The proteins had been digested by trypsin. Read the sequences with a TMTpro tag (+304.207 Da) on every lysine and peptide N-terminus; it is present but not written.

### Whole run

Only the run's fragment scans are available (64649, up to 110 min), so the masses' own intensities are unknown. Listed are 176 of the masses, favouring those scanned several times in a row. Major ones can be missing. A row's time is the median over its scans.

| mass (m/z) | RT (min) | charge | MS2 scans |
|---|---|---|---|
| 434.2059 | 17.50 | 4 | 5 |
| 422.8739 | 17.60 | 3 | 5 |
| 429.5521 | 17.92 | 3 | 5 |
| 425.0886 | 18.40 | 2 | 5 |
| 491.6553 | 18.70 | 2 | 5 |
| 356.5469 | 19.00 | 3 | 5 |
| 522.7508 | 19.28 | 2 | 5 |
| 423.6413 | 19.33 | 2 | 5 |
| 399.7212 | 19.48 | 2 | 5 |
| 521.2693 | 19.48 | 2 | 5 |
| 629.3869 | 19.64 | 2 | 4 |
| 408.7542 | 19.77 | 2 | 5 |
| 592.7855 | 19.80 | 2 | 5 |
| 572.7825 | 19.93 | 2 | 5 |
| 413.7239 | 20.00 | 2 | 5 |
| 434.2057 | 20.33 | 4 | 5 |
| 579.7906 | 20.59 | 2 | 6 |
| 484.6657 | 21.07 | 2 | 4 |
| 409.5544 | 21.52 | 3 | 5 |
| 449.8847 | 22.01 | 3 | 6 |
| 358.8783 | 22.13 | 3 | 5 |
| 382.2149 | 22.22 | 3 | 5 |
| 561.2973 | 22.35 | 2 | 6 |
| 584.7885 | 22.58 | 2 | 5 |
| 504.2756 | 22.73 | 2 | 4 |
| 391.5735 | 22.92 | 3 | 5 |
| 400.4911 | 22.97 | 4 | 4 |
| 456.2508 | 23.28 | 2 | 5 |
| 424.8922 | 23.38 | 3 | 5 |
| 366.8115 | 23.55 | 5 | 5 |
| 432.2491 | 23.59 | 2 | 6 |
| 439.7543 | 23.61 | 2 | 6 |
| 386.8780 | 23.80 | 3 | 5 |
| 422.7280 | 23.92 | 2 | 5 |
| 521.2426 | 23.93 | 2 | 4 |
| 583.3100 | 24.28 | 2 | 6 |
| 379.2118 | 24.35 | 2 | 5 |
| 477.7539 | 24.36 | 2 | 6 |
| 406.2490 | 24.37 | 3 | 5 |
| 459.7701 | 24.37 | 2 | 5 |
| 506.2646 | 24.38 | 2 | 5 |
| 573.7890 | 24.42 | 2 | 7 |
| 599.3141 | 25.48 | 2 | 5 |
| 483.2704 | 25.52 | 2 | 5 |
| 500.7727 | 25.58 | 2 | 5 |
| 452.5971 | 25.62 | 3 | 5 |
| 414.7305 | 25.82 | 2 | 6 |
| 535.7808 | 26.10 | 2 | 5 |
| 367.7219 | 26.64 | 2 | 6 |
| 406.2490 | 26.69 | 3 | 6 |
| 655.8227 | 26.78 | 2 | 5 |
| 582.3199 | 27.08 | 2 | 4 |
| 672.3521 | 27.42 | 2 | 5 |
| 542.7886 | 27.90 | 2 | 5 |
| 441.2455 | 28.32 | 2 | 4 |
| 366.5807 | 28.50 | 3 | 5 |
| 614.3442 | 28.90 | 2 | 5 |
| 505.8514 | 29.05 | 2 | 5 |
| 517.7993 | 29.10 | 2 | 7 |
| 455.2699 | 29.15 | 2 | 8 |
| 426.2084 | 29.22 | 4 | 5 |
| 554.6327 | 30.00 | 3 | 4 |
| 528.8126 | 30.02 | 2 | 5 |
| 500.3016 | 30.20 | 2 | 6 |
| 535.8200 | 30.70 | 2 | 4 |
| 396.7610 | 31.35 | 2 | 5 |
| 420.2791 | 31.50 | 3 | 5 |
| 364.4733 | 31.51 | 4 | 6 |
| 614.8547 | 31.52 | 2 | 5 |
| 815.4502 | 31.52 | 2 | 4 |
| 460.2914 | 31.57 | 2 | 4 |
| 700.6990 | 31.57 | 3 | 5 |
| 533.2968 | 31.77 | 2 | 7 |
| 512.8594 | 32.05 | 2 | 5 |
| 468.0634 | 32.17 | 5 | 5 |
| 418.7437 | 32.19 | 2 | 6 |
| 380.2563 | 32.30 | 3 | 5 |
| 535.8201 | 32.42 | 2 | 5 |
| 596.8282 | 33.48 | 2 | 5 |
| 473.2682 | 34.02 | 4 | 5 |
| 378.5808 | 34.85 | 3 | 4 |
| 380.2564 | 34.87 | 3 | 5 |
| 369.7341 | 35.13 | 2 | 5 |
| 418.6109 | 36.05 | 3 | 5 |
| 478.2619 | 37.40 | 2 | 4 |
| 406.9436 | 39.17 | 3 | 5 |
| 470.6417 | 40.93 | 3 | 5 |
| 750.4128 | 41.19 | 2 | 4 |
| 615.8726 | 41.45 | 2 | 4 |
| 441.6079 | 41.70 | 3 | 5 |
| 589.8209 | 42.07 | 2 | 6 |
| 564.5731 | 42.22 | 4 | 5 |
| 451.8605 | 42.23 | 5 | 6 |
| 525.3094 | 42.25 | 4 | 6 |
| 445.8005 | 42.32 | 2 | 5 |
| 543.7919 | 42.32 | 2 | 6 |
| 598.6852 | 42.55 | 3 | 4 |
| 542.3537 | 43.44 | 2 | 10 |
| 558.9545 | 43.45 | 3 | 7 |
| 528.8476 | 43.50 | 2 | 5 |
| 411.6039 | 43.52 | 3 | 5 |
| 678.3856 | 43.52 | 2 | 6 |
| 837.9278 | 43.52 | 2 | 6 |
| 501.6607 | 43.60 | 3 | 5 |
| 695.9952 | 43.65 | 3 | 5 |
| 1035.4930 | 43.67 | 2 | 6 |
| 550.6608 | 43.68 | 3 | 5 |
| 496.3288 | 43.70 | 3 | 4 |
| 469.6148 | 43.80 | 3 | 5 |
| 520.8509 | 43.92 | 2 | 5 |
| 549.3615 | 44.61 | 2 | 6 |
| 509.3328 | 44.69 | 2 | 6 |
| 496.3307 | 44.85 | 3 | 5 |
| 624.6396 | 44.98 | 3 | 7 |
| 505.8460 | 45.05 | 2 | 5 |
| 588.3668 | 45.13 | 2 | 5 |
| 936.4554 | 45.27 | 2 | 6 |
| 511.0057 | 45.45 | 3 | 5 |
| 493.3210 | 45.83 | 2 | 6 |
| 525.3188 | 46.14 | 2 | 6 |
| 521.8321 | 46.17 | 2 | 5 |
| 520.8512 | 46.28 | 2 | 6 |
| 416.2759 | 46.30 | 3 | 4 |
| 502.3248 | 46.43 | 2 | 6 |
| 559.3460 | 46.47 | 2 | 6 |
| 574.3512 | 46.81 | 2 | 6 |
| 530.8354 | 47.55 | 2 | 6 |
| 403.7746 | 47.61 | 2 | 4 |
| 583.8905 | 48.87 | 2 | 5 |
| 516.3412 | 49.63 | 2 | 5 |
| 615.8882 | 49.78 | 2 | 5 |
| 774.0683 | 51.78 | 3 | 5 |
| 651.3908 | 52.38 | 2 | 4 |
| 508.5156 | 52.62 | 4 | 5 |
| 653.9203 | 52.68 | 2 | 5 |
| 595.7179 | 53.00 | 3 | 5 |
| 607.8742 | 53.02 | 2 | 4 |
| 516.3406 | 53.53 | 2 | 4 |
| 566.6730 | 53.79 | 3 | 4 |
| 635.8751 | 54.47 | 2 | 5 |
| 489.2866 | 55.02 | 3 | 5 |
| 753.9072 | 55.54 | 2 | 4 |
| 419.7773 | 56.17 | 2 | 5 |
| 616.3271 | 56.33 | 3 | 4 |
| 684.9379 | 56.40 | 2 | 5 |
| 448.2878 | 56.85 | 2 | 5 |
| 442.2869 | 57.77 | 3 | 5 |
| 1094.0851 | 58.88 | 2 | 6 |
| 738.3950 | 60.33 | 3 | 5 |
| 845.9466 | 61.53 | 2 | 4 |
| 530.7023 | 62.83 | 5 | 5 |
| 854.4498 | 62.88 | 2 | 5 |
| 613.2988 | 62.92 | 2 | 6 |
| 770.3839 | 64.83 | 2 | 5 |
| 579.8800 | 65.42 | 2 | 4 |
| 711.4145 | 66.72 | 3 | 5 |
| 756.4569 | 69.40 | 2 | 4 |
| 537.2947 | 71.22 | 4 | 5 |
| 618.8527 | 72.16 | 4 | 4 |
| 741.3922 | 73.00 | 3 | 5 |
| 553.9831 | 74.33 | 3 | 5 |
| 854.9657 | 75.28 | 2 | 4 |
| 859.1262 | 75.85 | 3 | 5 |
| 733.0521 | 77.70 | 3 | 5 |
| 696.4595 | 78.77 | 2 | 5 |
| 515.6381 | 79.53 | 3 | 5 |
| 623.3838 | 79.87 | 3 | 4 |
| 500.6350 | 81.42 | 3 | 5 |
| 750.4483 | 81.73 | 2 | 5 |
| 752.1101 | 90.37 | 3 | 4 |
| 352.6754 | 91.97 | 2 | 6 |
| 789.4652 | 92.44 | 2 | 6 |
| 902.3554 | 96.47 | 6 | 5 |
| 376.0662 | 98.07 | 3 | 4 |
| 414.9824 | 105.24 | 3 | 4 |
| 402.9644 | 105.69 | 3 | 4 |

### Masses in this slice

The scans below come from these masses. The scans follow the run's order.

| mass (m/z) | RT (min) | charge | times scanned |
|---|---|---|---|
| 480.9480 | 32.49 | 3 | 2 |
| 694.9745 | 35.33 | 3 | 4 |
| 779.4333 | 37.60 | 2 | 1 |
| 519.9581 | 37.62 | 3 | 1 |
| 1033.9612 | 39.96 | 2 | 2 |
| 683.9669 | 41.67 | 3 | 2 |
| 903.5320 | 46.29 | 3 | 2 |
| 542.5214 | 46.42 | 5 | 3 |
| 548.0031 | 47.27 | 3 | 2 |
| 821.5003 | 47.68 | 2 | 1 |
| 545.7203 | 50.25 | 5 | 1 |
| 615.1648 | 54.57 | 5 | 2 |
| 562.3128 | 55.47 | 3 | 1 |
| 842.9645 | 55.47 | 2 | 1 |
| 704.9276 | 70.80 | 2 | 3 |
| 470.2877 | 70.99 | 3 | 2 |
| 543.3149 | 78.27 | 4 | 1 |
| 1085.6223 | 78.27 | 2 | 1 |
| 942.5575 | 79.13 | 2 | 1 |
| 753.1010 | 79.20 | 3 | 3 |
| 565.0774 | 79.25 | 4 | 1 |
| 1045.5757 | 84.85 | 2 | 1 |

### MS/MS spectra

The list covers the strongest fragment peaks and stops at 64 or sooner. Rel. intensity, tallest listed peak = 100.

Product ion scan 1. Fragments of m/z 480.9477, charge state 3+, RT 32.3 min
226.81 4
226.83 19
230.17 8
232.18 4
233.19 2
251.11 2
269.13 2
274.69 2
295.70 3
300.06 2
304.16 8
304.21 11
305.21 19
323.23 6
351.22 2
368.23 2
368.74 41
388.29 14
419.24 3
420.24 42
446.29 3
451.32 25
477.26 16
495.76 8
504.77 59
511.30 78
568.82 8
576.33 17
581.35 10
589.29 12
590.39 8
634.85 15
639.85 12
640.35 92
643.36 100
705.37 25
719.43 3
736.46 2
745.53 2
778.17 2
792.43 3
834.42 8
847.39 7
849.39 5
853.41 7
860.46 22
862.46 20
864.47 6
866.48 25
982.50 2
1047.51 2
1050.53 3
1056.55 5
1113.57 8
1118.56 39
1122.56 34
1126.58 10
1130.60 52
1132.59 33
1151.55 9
Top hit: N(deam)GVEERK, probability 99%
Annotation: [(295.70, "y2-NH3++"), (304.21, "y2++"), (305.21, "tag ion"), (368.74, "y3++"), (420.24, "b1"), (451.32, "y1"), (477.26, "b2"), (495.76, "b6++"), (511.30, "y6++"), (576.33, "b3"), (590.39, "y2-NH3"), (705.37, "b4"), (719.43, "y3-NH3"), (736.46, "y3"), (834.42, "b5")]

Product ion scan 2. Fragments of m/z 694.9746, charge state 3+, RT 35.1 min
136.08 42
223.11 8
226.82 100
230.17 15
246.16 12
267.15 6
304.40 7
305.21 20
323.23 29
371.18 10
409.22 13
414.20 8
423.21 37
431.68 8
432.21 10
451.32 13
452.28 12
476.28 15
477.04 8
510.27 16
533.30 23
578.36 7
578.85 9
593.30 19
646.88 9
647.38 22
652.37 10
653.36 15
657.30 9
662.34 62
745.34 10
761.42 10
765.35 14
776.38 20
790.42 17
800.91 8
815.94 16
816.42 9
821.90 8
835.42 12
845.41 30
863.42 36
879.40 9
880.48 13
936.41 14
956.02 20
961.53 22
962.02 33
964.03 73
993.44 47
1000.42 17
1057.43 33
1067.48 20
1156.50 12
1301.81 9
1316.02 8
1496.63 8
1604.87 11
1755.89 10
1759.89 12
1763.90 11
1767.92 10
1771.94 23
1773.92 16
Top hit: GNGENSYGGNGDM(ox)TYAR, probability 99%
Annotation: [(136.08, "immonium Y"), (246.16, "y2"), (305.21, "tag ion"), (409.22, "y3"), (476.28, "b2"), (510.27, "y4"), (533.30, "b3"), (593.30, "y5-CH4SO"), (657.30, "y5"), (662.34, "b4"), (765.35, "y7-CH4SO"), (776.38, "b5"), (835.42, "a6"), (845.41, "b6-H2O"), (863.42, "b6"), (879.40, "y8-CH4SO"), (936.41, "y9-CH4SO"), (993.44, "y10-CH4SO"), (1000.42, "y9"), (1057.43, "y10"), (1156.50, "y11-CH4SO")]

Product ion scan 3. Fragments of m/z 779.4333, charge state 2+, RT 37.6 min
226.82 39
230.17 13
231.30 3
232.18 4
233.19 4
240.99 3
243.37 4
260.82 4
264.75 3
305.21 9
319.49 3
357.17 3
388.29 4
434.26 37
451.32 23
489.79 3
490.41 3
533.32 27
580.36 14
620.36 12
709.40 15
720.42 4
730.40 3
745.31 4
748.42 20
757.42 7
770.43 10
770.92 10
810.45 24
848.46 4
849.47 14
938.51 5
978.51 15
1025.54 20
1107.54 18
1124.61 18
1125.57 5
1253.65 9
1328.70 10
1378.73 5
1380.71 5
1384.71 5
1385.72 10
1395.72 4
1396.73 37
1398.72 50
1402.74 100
Top hit: EVSQTEEK, probability 99%
Annotation: [(305.21, "tag ion"), (434.26, "b1"), (451.32, "y1"), (533.32, "b2"), (580.36, "y2"), (620.36, "b3"), (709.40, "y3"), (720.42, "a4"), (730.40, "b4-H2O"), (748.42, "b4"), (770.43, "precursor-H2O++"), (770.92, "precursor-NH3++"), (810.45, "y4"), (849.47, "b5"), (938.51, "y5"), (978.51, "b6"), (1025.54, "y6"), (1107.54, "b7"), (1124.61, "y7")]

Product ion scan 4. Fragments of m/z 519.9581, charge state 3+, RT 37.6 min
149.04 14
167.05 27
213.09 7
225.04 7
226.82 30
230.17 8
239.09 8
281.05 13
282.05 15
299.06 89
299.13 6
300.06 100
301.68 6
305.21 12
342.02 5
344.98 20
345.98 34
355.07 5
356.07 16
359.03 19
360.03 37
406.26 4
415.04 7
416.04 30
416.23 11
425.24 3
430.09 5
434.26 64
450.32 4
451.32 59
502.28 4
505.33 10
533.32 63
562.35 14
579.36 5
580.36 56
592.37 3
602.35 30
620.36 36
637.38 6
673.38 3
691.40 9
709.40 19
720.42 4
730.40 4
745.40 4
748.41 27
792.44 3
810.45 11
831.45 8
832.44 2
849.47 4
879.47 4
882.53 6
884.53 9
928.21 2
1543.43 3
Same neutral mass as scan 3, in a different charge state and at about the same time. Recurring here: scan 3's b2, b3, b4, b5, y1, y2, y3 and y4.
Top hit: EVSQTEEK, probability 99%
Annotation: [(305.21, "tag ion"), (406.26, "a1"), (434.26, "b1"), (451.32, "y1"), (505.33, "a2"), (533.32, "b2"), (562.35, "y2-H2O"), (580.36, "y2"), (592.37, "a3"), (602.35, "b3-H2O"), (620.36, "b3"), (691.40, "y3-H2O"), (709.40, "y3"), (720.42, "a4"), (730.40, "b4-H2O"), (748.41, "b4"), (792.44, "y4-H2O"), (810.45, "y4"), (831.45, "b5-H2O"), (832.44, "b5-NH3"), (849.47, "b5")]

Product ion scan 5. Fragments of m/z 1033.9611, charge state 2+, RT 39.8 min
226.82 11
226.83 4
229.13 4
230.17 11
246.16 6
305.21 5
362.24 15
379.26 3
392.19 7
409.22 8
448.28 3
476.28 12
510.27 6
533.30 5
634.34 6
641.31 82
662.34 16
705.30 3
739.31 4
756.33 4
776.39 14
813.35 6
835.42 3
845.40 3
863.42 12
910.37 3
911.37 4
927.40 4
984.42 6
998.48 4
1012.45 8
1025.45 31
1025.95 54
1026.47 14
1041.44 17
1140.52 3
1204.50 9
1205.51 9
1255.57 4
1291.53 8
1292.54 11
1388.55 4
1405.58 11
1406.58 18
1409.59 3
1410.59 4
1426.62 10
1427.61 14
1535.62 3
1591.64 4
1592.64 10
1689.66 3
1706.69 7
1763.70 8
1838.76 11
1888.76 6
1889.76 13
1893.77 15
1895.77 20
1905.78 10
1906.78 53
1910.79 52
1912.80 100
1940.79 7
Against scan 2, the neutral mass is about 15.99 Da lighter. The peaks in common include that scan's b2, b3, b4, b5, b6, y2, y3 and y4. Moved by the same mass: scan 2's y5 to 641.31, y9 to 984.42, y10 to 1041.44.
Top hit: GNGENSYGGNGDMTYAR, probability 99%
Annotation: [(229.13, "y2-NH3"), (246.16, "y2"), (305.21, "tag ion"), (362.24, "b1"), (392.19, "y3-NH3"), (409.22, "y3"), (448.28, "a2"), (476.28, "b2"), (510.27, "y4"), (533.30, "b3"), (634.34, "a4"), (641.31, "y5"), (662.34, "b4"), (739.31, "y6-NH3"), (756.33, "y6"), (776.39, "b5"), (813.35, "y7"), (835.42, "a6"), (845.40, "b6-H2O"), (863.42, "b6"), (910.37, "y8-NH3"), (911.37, "y8-NH3 iso1"), (927.40, "y8"), (984.42, "y9"), (998.48, "a7"), (1025.45, "precursor-NH3++"), (1025.95, "precursor-NH3++ iso1"), (1026.47, "b7"), (1041.44, "y10"), (1140.52, "b9"), (1204.50, "y11"), (1205.51, "y11 iso1"), (1291.53, "y12"), (1292.54, "y12 iso1"), (1388.55, "y13-NH3"), (1405.58, "y13"), (1406.58, "y13 iso1"), (1409.59, "b12-NH3"), (1410.59, "b12-NH3 iso1"), (1426.62, "b12"), (1427.61, "b12 iso1"), (1591.64, "y15")]

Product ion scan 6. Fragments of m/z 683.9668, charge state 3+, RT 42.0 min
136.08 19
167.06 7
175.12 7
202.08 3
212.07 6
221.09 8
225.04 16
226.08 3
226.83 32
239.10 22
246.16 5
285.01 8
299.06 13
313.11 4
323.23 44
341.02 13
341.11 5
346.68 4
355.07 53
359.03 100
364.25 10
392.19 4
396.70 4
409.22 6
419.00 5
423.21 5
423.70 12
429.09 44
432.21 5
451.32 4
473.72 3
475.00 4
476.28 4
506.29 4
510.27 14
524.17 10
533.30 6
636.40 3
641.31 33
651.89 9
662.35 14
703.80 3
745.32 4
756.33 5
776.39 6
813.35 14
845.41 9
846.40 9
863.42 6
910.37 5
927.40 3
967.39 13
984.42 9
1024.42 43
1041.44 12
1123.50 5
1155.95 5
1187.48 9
Top hit: not identified

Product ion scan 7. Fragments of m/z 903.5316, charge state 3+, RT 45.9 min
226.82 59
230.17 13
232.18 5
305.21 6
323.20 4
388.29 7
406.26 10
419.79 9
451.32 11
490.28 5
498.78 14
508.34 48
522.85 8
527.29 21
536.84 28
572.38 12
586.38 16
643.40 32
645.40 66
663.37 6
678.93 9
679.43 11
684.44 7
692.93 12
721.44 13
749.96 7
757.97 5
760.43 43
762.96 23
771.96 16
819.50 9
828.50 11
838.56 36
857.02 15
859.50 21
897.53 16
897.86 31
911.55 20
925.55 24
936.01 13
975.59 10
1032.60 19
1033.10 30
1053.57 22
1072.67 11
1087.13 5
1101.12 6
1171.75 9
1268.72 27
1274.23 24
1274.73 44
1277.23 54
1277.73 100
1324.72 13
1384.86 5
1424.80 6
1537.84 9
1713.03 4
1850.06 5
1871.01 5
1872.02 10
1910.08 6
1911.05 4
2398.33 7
Top hit: TKPHVNVGTIGHVDHGK, probability 99%
Annotation: [(305.21, "tag ion"), (323.20, "y3++"), (406.26, "b1"), (419.79, "b2++"), (451.32, "y1"), (498.78, "y6++"), (508.34, "y2"), (527.29, "y7++"), (536.84, "b4++"), (586.38, "b5++"), (643.40, "b6++"), (645.40, "y3"), (692.93, "b7++"), (721.44, "b8++"), (760.43, "y4"), (762.96, "b9-H2O++"), (771.96, "b9++"), (819.50, "b10-H2O++"), (828.50, "b10++"), (838.56, "b2"), (857.02, "b11++"), (859.50, "y5"), (897.53, "precursor-H2O+++"), (897.86, "precursor-NH3+++"), (925.55, "b12++"), (936.01, "y15++"), (1032.60, "b14++"), (1033.10, "b14++ iso1"), (1053.57, "y7"), (1072.67, "b4"), (1101.12, "b15++"), (1171.75, "b5"), (1324.72, "y10"), (1384.86, "b7"), (1537.84, "y12"), (1713.03, "b11"), (1871.01, "y15"), (1872.02, "y15 iso1")]

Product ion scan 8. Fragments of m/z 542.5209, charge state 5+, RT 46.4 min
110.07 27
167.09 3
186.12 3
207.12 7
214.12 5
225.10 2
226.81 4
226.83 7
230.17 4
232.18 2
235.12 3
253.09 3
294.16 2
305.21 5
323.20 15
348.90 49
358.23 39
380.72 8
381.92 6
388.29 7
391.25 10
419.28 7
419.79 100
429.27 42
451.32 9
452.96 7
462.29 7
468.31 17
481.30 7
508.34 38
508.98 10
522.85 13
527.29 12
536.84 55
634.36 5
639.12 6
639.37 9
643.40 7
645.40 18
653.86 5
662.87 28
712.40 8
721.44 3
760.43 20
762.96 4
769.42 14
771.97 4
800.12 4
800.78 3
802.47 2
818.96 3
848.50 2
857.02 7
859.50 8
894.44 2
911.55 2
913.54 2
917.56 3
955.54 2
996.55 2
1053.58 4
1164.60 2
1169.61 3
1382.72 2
The same neutral mass as scan 7, in a different charge state. Recurring here: that scan's y1, y2, y3, y3++, y4, y5, y7 and y7++.
Top hit: TKPHVNVGTIGHVDHGK, probability 99%
Annotation: [(110.07, "immonium H"), (186.12, "int VN-CO"), (207.12, "int PH-CO"), (214.12, "int VN"), (225.10, "int DH-CO"), (235.12, "int PH"), (253.09, "int DH"), (294.16, "int GHV"), (305.21, "tag ion"), (323.20, "y3++"), (358.23, "b4+++"), (380.72, "y4++"), (391.25, "b5+++"), (419.79, "b2++"), (429.27, "b6+++"), (451.32, "y1"), (462.29, "b7+++"), (468.31, "b3++"), (481.30, "b8+++"), (508.34, "y2"), (527.29, "y7++"), (536.84, "b4++"), (634.36, "y9++"), (643.40, "b6++"), (645.40, "y3"), (653.86, "y10-H2O++"), (662.87, "y10++"), (712.40, "y11++"), (721.44, "b8++"), (760.43, "y4"), (762.96, "b9-H2O++"), (769.42, "y12++"), (771.97, "b9++"), (818.96, "y13++"), (848.50, "b11-NH3++"), (857.02, "b11++"), (859.50, "y5"), (996.55, "y6"), (1053.58, "y7")]

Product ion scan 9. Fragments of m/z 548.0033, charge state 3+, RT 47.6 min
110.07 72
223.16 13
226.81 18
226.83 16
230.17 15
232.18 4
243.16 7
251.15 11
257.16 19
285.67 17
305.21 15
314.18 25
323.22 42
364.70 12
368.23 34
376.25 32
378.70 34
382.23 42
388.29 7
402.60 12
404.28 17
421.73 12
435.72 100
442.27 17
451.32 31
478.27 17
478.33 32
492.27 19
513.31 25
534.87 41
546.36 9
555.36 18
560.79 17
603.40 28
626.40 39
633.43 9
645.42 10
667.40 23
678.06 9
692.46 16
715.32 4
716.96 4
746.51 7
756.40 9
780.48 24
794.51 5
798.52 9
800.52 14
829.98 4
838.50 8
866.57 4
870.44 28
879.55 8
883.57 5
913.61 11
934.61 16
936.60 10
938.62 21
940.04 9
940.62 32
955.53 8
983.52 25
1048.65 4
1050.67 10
Top hit: HLAHVLSEK, probability 99%
Annotation: [(110.07, "immonium H"), (305.21, "tag ion"), (382.23, "b4++"), (442.27, "b1"), (451.32, "y1"), (555.36, "b2"), (626.40, "b3"), (667.40, "y3"), (780.48, "y4"), (879.55, "y5")]

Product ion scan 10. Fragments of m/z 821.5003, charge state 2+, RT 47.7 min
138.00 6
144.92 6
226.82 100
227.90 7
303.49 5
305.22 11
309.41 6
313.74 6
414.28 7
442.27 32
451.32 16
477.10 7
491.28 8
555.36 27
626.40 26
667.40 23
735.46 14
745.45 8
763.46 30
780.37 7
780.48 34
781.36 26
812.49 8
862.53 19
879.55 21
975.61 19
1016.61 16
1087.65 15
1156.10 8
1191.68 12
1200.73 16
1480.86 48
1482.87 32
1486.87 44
The same neutral mass as scan 9, in a different charge state and at about the same time. The peaks in common include that scan's b1, b2, b3, y1, y3, y4 and y5.
Top hit: HLAHVLSEK, probability 99%
Annotation: [(305.22, "tag ion"), (414.28, "a1"), (442.27, "b1"), (451.32, "y1"), (555.36, "b2"), (626.40, "b3"), (667.40, "y3"), (735.46, "a4"), (763.46, "b4"), (780.48, "y4"), (812.49, "precursor-H2O++"), (862.53, "b5"), (879.55, "y5"), (975.61, "b6"), (1016.61, "y6"), (1087.65, "y7"), (1191.68, "b8"), (1200.73, "y8")]

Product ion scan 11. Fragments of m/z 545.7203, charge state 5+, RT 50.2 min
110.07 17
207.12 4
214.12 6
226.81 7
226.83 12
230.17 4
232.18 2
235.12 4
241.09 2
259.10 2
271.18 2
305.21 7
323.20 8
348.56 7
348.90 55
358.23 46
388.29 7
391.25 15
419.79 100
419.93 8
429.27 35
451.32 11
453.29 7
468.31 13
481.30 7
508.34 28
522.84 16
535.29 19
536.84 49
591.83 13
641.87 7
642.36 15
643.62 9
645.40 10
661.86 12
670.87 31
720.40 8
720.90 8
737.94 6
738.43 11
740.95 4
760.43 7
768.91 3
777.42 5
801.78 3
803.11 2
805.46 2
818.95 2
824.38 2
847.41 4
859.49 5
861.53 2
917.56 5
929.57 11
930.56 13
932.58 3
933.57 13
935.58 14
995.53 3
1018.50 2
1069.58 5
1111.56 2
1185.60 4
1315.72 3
Compared with scan 7, this peptide measures about 15.99 Da heavier. Shared peaks include scan 7's b2++, b4++, y1, y2, y3, y3++ and y5. Shifted by that mass, divided by the ion's charge: scan 7's y7 to 1069.58, y7++ to 535.29.
Top hit: TKPHVNVGTIGH(ox)VDHGK, probability 75%
Annotation: [(110.07, "immonium H"), (207.12, "int PH-CO"), (214.12, "int VN"), (235.12, "int PH"), (305.21, "tag ion"), (323.20, "y3++"), (358.23, "b4+++"), (391.25, "b5+++"), (419.79, "b2++"), (429.27, "b6+++"), (451.32, "y1"), (468.31, "b3++"), (481.30, "b8+++"), (508.34, "y2"), (535.29, "y7++"), (536.84, "b4++"), (591.83, "y8++"), (642.36, "y9++"), (645.40, "y3"), (661.86, "y10-H2O++"), (670.87, "y10++"), (720.40, "y11++"), (720.90, "y11++ iso1"), (768.91, "y12-NH3++"), (777.42, "y12++"), (859.49, "y5"), (995.53, "y6-NH3"), (1069.58, "y7")]

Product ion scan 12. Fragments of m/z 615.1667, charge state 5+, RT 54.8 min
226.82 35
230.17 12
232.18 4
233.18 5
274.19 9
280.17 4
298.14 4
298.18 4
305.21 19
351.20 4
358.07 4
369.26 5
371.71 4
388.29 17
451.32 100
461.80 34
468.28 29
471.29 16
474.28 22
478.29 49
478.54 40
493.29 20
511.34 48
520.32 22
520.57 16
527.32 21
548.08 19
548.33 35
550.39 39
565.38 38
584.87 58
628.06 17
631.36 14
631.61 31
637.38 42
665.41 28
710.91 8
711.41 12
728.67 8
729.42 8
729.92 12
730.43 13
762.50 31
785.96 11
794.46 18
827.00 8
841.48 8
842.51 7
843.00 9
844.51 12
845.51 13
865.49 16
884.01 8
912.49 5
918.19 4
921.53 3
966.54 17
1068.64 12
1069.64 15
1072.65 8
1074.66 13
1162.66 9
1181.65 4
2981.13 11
Top hit: KNAVFHDGKPVTAEDVK, probability 99%
Annotation: [(280.17, "int PVT-H2O"), (298.18, "int PVT"), (305.21, "tag ion"), (369.26, "b1++"), (451.32, "y1"), (461.80, "b3++"), (474.28, "b7+++"), (493.29, "b8+++"), (511.34, "b4++"), (550.39, "y2"), (584.87, "b5++"), (637.38, "b9+++"), (665.41, "y3"), (710.91, "b7++"), (711.41, "b7++ iso1"), (794.46, "y4"), (841.48, "b15+++"), (865.49, "y5"), (884.01, "y11++"), (966.54, "y6"), (1162.66, "y8")]

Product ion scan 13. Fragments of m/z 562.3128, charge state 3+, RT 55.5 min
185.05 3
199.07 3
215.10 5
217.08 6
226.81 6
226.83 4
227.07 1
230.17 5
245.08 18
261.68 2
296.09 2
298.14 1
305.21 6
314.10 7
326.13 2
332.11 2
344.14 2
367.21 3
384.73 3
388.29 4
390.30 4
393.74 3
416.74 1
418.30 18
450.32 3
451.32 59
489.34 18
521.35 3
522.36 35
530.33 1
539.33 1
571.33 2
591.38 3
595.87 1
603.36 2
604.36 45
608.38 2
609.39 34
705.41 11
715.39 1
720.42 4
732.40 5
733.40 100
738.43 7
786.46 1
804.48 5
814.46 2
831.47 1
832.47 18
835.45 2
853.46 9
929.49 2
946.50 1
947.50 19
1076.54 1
Top hit: LADEVDESAK, probability 99%
Annotation: [(199.07, "int ES-H2O"), (215.10, "int VD"), (217.08, "int ES"), (227.07, "int DE-H2O"), (245.08, "int DE"), (261.68, "y2++"), (305.21, "tag ion"), (314.10, "int DES-H2O"), (326.13, "int DEV-H2O"), (332.11, "int DES"), (344.14, "int DEV"), (390.30, "a1"), (418.30, "b1"), (451.32, "y1"), (489.34, "b2"), (522.36, "y2"), (591.38, "y3-H2O"), (604.36, "b3"), (609.39, "y3"), (705.41, "a4"), (715.39, "b4-H2O"), (720.42, "y4-H2O"), (733.40, "b4"), (738.43, "y4"), (804.48, "a5"), (814.46, "b5-H2O"), (832.47, "b5"), (835.45, "y5-H2O"), (853.46, "y5"), (929.49, "b6-H2O"), (947.50, "b6"), (1076.54, "b7")]

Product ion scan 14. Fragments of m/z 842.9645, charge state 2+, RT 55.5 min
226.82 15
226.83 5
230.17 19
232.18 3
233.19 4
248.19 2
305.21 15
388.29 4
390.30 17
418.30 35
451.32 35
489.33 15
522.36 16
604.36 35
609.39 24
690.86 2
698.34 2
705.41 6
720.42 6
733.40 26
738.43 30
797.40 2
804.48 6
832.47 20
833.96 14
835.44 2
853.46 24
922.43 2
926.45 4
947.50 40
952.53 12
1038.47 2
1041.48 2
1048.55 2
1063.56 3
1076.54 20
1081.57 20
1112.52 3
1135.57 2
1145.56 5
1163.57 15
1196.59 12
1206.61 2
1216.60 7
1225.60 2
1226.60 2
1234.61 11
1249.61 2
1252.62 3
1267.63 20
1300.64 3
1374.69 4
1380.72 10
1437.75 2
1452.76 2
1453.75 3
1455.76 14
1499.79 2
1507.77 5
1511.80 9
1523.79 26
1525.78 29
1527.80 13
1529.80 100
Same neutral mass as scan 13, at another charge and at about the same time. The peaks in common include scan 13's b5, b6, b7, y1, y2, y3, y4 and y5.
Top hit: LADEVDESAK, probability 99%
Annotation: [(305.21, "tag ion"), (390.30, "a1"), (418.30, "b1"), (451.32, "y1"), (489.33, "b2"), (522.36, "y2"), (604.36, "b3"), (609.39, "y3"), (705.41, "a4"), (720.42, "y4-H2O"), (733.40, "b4"), (738.43, "y4"), (804.48, "a5"), (832.47, "b5"), (833.96, "precursor-H2O++"), (835.44, "y5-H2O"), (853.46, "y5"), (947.50, "b6"), (952.53, "y6"), (1048.55, "a7"), (1063.56, "y7-H2O"), (1076.54, "b7"), (1081.57, "y7"), (1135.57, "a8"), (1145.56, "b8-H2O"), (1163.57, "b8"), (1196.59, "y8"), (1206.61, "a9"), (1216.60, "b9-H2O"), (1234.61, "b9"), (1249.61, "y9-H2O"), (1267.63, "y9")]

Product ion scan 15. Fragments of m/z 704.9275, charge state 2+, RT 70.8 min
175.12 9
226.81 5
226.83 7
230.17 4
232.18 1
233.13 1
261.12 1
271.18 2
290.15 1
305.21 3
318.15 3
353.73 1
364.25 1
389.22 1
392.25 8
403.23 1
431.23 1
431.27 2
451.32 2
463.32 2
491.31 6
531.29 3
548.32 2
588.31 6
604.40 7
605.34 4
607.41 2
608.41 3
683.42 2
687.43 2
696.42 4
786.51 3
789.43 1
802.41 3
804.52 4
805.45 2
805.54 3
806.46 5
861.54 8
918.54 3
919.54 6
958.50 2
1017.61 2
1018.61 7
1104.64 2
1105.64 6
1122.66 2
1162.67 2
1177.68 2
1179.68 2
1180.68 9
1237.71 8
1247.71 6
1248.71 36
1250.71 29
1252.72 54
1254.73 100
Top hit: SVITVGPYLR, probability 99%
Annotation: [(175.12, "y1"), (271.18, "y2-NH3"), (305.21, "tag ion"), (364.25, "a1"), (392.25, "b1"), (403.23, "y7++"), (463.32, "a2"), (491.31, "b2"), (531.29, "y4-NH3"), (548.32, "y4"), (588.31, "y5-NH3"), (604.40, "b3"), (605.34, "y5"), (687.43, "b4-H2O"), (786.51, "b5-H2O"), (804.52, "b5"), (805.45, "y7"), (861.54, "b6"), (918.54, "y8"), (1017.61, "y9")]

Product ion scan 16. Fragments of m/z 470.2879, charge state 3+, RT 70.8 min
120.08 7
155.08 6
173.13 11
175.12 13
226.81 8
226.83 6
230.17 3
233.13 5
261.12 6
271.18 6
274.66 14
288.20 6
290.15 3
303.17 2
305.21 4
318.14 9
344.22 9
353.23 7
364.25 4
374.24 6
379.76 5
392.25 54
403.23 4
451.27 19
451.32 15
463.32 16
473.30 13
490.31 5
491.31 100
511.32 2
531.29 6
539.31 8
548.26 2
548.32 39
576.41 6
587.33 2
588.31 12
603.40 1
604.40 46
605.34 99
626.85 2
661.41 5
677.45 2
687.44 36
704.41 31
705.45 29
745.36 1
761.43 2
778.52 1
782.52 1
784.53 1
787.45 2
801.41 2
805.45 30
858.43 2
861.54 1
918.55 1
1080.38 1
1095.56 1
Same neutral mass as scan 15, in a different charge state and at about the same time. The peaks in common include scan 15's b3, b6, y1, y4, y5, y7, y7++ and y8.
Top hit: SVITVGPYLR, probability 99%
Annotation: [(155.08, "int GP"), (175.12, "y1"), (233.13, "int PY-CO"), (261.12, "int PY"), (271.18, "y2-NH3"), (274.66, "y4++"), (288.20, "y2"), (303.17, "y5++"), (305.21, "tag ion"), (318.14, "int GPY"), (364.25, "a1"), (392.25, "b1"), (403.23, "y7++"), (451.27, "y3"), (463.32, "a2"), (473.30, "b2-H2O"), (491.31, "b2"), (531.29, "y4-NH3"), (548.32, "y4"), (576.41, "a3"), (588.31, "y5-NH3"), (604.40, "b3"), (605.34, "y5"), (677.45, "a4"), (687.44, "b4-H2O"), (704.41, "y6"), (705.45, "b4"), (787.45, "y7-H2O"), (805.45, "y7"), (861.54, "b6"), (918.55, "y8")]

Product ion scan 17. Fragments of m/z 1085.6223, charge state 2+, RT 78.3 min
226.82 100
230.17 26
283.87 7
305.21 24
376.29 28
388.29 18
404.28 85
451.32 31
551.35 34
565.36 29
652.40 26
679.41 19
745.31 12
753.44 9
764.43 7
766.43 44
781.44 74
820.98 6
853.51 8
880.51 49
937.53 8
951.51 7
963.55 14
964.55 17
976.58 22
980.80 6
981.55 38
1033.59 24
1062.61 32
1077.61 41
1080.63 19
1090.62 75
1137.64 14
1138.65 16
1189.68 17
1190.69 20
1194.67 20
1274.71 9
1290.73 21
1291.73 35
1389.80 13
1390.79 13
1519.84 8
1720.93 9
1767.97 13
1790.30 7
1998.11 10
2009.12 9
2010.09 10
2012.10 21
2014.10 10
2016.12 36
Top hit: VFTEVTVGGPLSNNK, probability 99%
Annotation: [(305.21, "tag ion"), (376.29, "a1"), (404.28, "b1"), (451.32, "y1"), (551.35, "b2"), (565.36, "y2"), (652.40, "b3"), (679.41, "y3"), (753.44, "a4"), (766.43, "y4"), (781.44, "b4"), (880.51, "b5"), (963.55, "b6-H2O"), (964.55, "b6-H2O iso1"), (976.58, "y6"), (981.55, "b6"), (1033.59, "y7"), (1062.61, "b7-H2O"), (1080.63, "b7"), (1090.62, "y8"), (1137.64, "b8"), (1138.65, "b8 iso1"), (1189.68, "y9"), (1190.69, "y9 iso1"), (1194.67, "b9"), (1290.73, "y10"), (1291.73, "b10"), (1389.80, "y11"), (1390.79, "y11 iso1")]

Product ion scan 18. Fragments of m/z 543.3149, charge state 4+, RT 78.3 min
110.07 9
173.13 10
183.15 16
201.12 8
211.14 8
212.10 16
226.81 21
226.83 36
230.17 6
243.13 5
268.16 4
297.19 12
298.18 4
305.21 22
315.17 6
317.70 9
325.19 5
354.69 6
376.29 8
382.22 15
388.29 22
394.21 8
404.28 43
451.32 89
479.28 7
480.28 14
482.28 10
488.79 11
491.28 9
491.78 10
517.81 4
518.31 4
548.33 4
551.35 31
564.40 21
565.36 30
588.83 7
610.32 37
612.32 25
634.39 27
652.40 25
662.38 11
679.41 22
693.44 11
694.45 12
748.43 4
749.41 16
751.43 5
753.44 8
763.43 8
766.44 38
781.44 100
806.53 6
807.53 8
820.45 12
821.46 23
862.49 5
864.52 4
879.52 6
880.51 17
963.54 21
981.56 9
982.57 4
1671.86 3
Same neutral mass as scan 17, at another charge and at about the same time. Recurring here: scan 17's b3, b4, b5, b6, y1, y2, y3 and y4.
Top hit: VFTEVTVGGPLSNNK, probability 99%
Annotation: [(173.13, "int VT-CO"), (183.15, "int PL-CO"), (201.12, "int VT"), (211.14, "int PL"), (212.10, "int GGP"), (268.16, "int GPL"), (298.18, "int PLS"), (305.21, "tag ion"), (315.17, "int LSN"), (325.19, "int GGPL"), (376.29, "a1"), (404.28, "b1"), (451.32, "y1"), (480.28, "y6-NH3++"), (488.79, "y6++"), (548.33, "y2-NH3"), (551.35, "b2"), (565.36, "y2"), (634.39, "b3-H2O"), (652.40, "b3"), (662.38, "y3-NH3"), (679.41, "y3"), (748.43, "y4-H2O"), (749.41, "y4-NH3"), (753.44, "a4"), (763.43, "b4-H2O"), (766.44, "y4"), (781.44, "b4"), (862.49, "b5-H2O"), (879.52, "y5"), (880.51, "b5"), (963.54, "b6-H2O"), (981.56, "b6")]
Probably mixed in: SSMPIIELK (3+), giving b2 479.28, y2 564.40, b3 610.32, y3 693.44, y4 806.53, b5 820.45

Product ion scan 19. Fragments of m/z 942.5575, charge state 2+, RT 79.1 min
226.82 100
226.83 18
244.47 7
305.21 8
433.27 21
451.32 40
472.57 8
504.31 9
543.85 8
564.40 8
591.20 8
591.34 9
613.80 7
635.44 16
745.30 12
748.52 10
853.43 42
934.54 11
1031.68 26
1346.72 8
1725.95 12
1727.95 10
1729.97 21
Top hit: QASFDPSVLAIK, probability 99%
Annotation: [(305.21, "tag ion"), (433.27, "b1"), (451.32, "y1"), (504.31, "b2"), (564.40, "y2"), (591.34, "b3"), (635.44, "y3"), (748.52, "y4"), (853.43, "b5"), (1031.68, "y7")]

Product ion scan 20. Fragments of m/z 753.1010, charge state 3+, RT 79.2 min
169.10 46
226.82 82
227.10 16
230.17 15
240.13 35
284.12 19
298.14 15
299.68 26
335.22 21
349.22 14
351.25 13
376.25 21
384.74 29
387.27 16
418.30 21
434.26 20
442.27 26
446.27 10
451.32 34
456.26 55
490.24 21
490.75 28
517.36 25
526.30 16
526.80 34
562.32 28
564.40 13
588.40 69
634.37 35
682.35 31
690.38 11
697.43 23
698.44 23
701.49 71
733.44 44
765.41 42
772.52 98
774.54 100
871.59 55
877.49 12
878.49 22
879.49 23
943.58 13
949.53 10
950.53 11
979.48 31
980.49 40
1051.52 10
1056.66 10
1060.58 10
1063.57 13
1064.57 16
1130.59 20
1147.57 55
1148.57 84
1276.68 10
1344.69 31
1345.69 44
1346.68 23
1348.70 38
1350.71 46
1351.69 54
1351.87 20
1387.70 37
Top hit: LVALAVPAAPAPEAPEPPSR, probability 99%
Annotation: [(240.13, "int PAA"), (298.14, "int APE"), (418.30, "b1"), (456.26, "y4"), (490.24, "y9++"), (517.36, "b2"), (588.40, "b3"), (682.35, "y6"), (701.49, "b4"), (772.52, "b5"), (871.59, "b6"), (979.48, "y9"), (1147.57, "y11")]

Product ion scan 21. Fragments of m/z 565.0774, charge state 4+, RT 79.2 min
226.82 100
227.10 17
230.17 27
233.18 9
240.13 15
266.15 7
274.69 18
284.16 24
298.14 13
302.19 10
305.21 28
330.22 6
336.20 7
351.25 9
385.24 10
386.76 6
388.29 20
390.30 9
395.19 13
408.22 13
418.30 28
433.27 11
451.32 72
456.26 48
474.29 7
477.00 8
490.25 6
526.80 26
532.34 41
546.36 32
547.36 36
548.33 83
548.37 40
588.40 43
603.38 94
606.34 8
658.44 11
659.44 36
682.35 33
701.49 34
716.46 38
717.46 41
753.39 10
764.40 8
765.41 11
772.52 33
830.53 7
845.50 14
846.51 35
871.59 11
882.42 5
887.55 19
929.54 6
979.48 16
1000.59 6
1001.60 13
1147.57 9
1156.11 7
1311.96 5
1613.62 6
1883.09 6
Same neutral mass as scan 20, at another charge and at about the same time. The peaks in common include that scan's b4, b5, b6, y4, y6, y9, y9++ and y11.
Top hit: LVALAVPAAPAPEAPEPPSR, probability 99%
Annotation: [(240.13, "int PAA"), (266.15, "int PAP"), (298.14, "int APE"), (305.21, "tag ion"), (390.30, "a1"), (395.19, "int PAPE"), (408.22, "int PAAPA"), (418.30, "b1"), (456.26, "y4"), (490.25, "y9++"), (588.40, "b3"), (682.35, "y6"), (701.49, "b4"), (753.39, "y7"), (772.52, "b5"), (871.59, "b6"), (882.42, "y8"), (979.48, "y9"), (1147.57, "y11")]

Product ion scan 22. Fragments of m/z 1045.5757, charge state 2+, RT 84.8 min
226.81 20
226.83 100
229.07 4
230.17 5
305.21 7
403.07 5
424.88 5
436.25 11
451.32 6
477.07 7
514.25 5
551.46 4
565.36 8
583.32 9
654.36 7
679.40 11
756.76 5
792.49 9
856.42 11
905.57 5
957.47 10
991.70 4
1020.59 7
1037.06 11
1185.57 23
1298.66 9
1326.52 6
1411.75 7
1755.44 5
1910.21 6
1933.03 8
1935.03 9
Top hit: MFASDTIDILNNK, probability 99%
Annotation: [(305.21, "tag ion"), (436.25, "b1"), (451.32, "y1"), (565.36, "y2"), (583.32, "b2"), (654.36, "b3"), (679.40, "y3"), (792.49, "y4"), (856.42, "b5"), (905.57, "y5"), (957.47, "b6"), (1020.59, "y6"), (1037.06, "precursor-NH3++"), (1185.57, "b8"), (1298.66, "b9"), (1411.75, "b10")]

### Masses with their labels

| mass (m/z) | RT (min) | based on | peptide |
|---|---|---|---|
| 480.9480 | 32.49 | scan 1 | N(deam)GVEERK |
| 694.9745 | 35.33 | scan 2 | GNGENSYGGNGDM(ox)TYAR |
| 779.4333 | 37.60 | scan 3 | EVSQTEEK |
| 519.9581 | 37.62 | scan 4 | EVSQTEEK |
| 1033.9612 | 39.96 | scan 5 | GNGENSYGGNGDMTYAR |
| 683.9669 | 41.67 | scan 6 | unknown |
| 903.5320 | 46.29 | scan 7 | TKPHVNVGTIGHVDHGK |
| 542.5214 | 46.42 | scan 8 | TKPHVNVGTIGHVDHGK |
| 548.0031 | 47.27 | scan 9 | HLAHVLSEK |
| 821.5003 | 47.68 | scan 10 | HLAHVLSEK |
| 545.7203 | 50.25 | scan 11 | TKPHVNVGTIGH(ox)VDHGK (uncertain) |
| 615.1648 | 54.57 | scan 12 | KNAVFHDGKPVTAEDVK |
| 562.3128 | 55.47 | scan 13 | LADEVDESAK |
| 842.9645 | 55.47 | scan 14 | LADEVDESAK |
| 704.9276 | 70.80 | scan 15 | SVITVGPYLR |
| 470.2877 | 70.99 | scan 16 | SVITVGPYLR |
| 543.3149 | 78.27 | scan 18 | VFTEVTVGGPLSNNK |
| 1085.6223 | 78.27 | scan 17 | VFTEVTVGGPLSNNK |
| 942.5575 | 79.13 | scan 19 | QASFDPSVLAIK |
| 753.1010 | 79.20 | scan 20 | LVALAVPAAPAPEAPEPPSR |
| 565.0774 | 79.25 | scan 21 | LVALAVPAAPAPEAPEPPSR |
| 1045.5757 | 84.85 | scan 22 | MFASDTIDILNNK |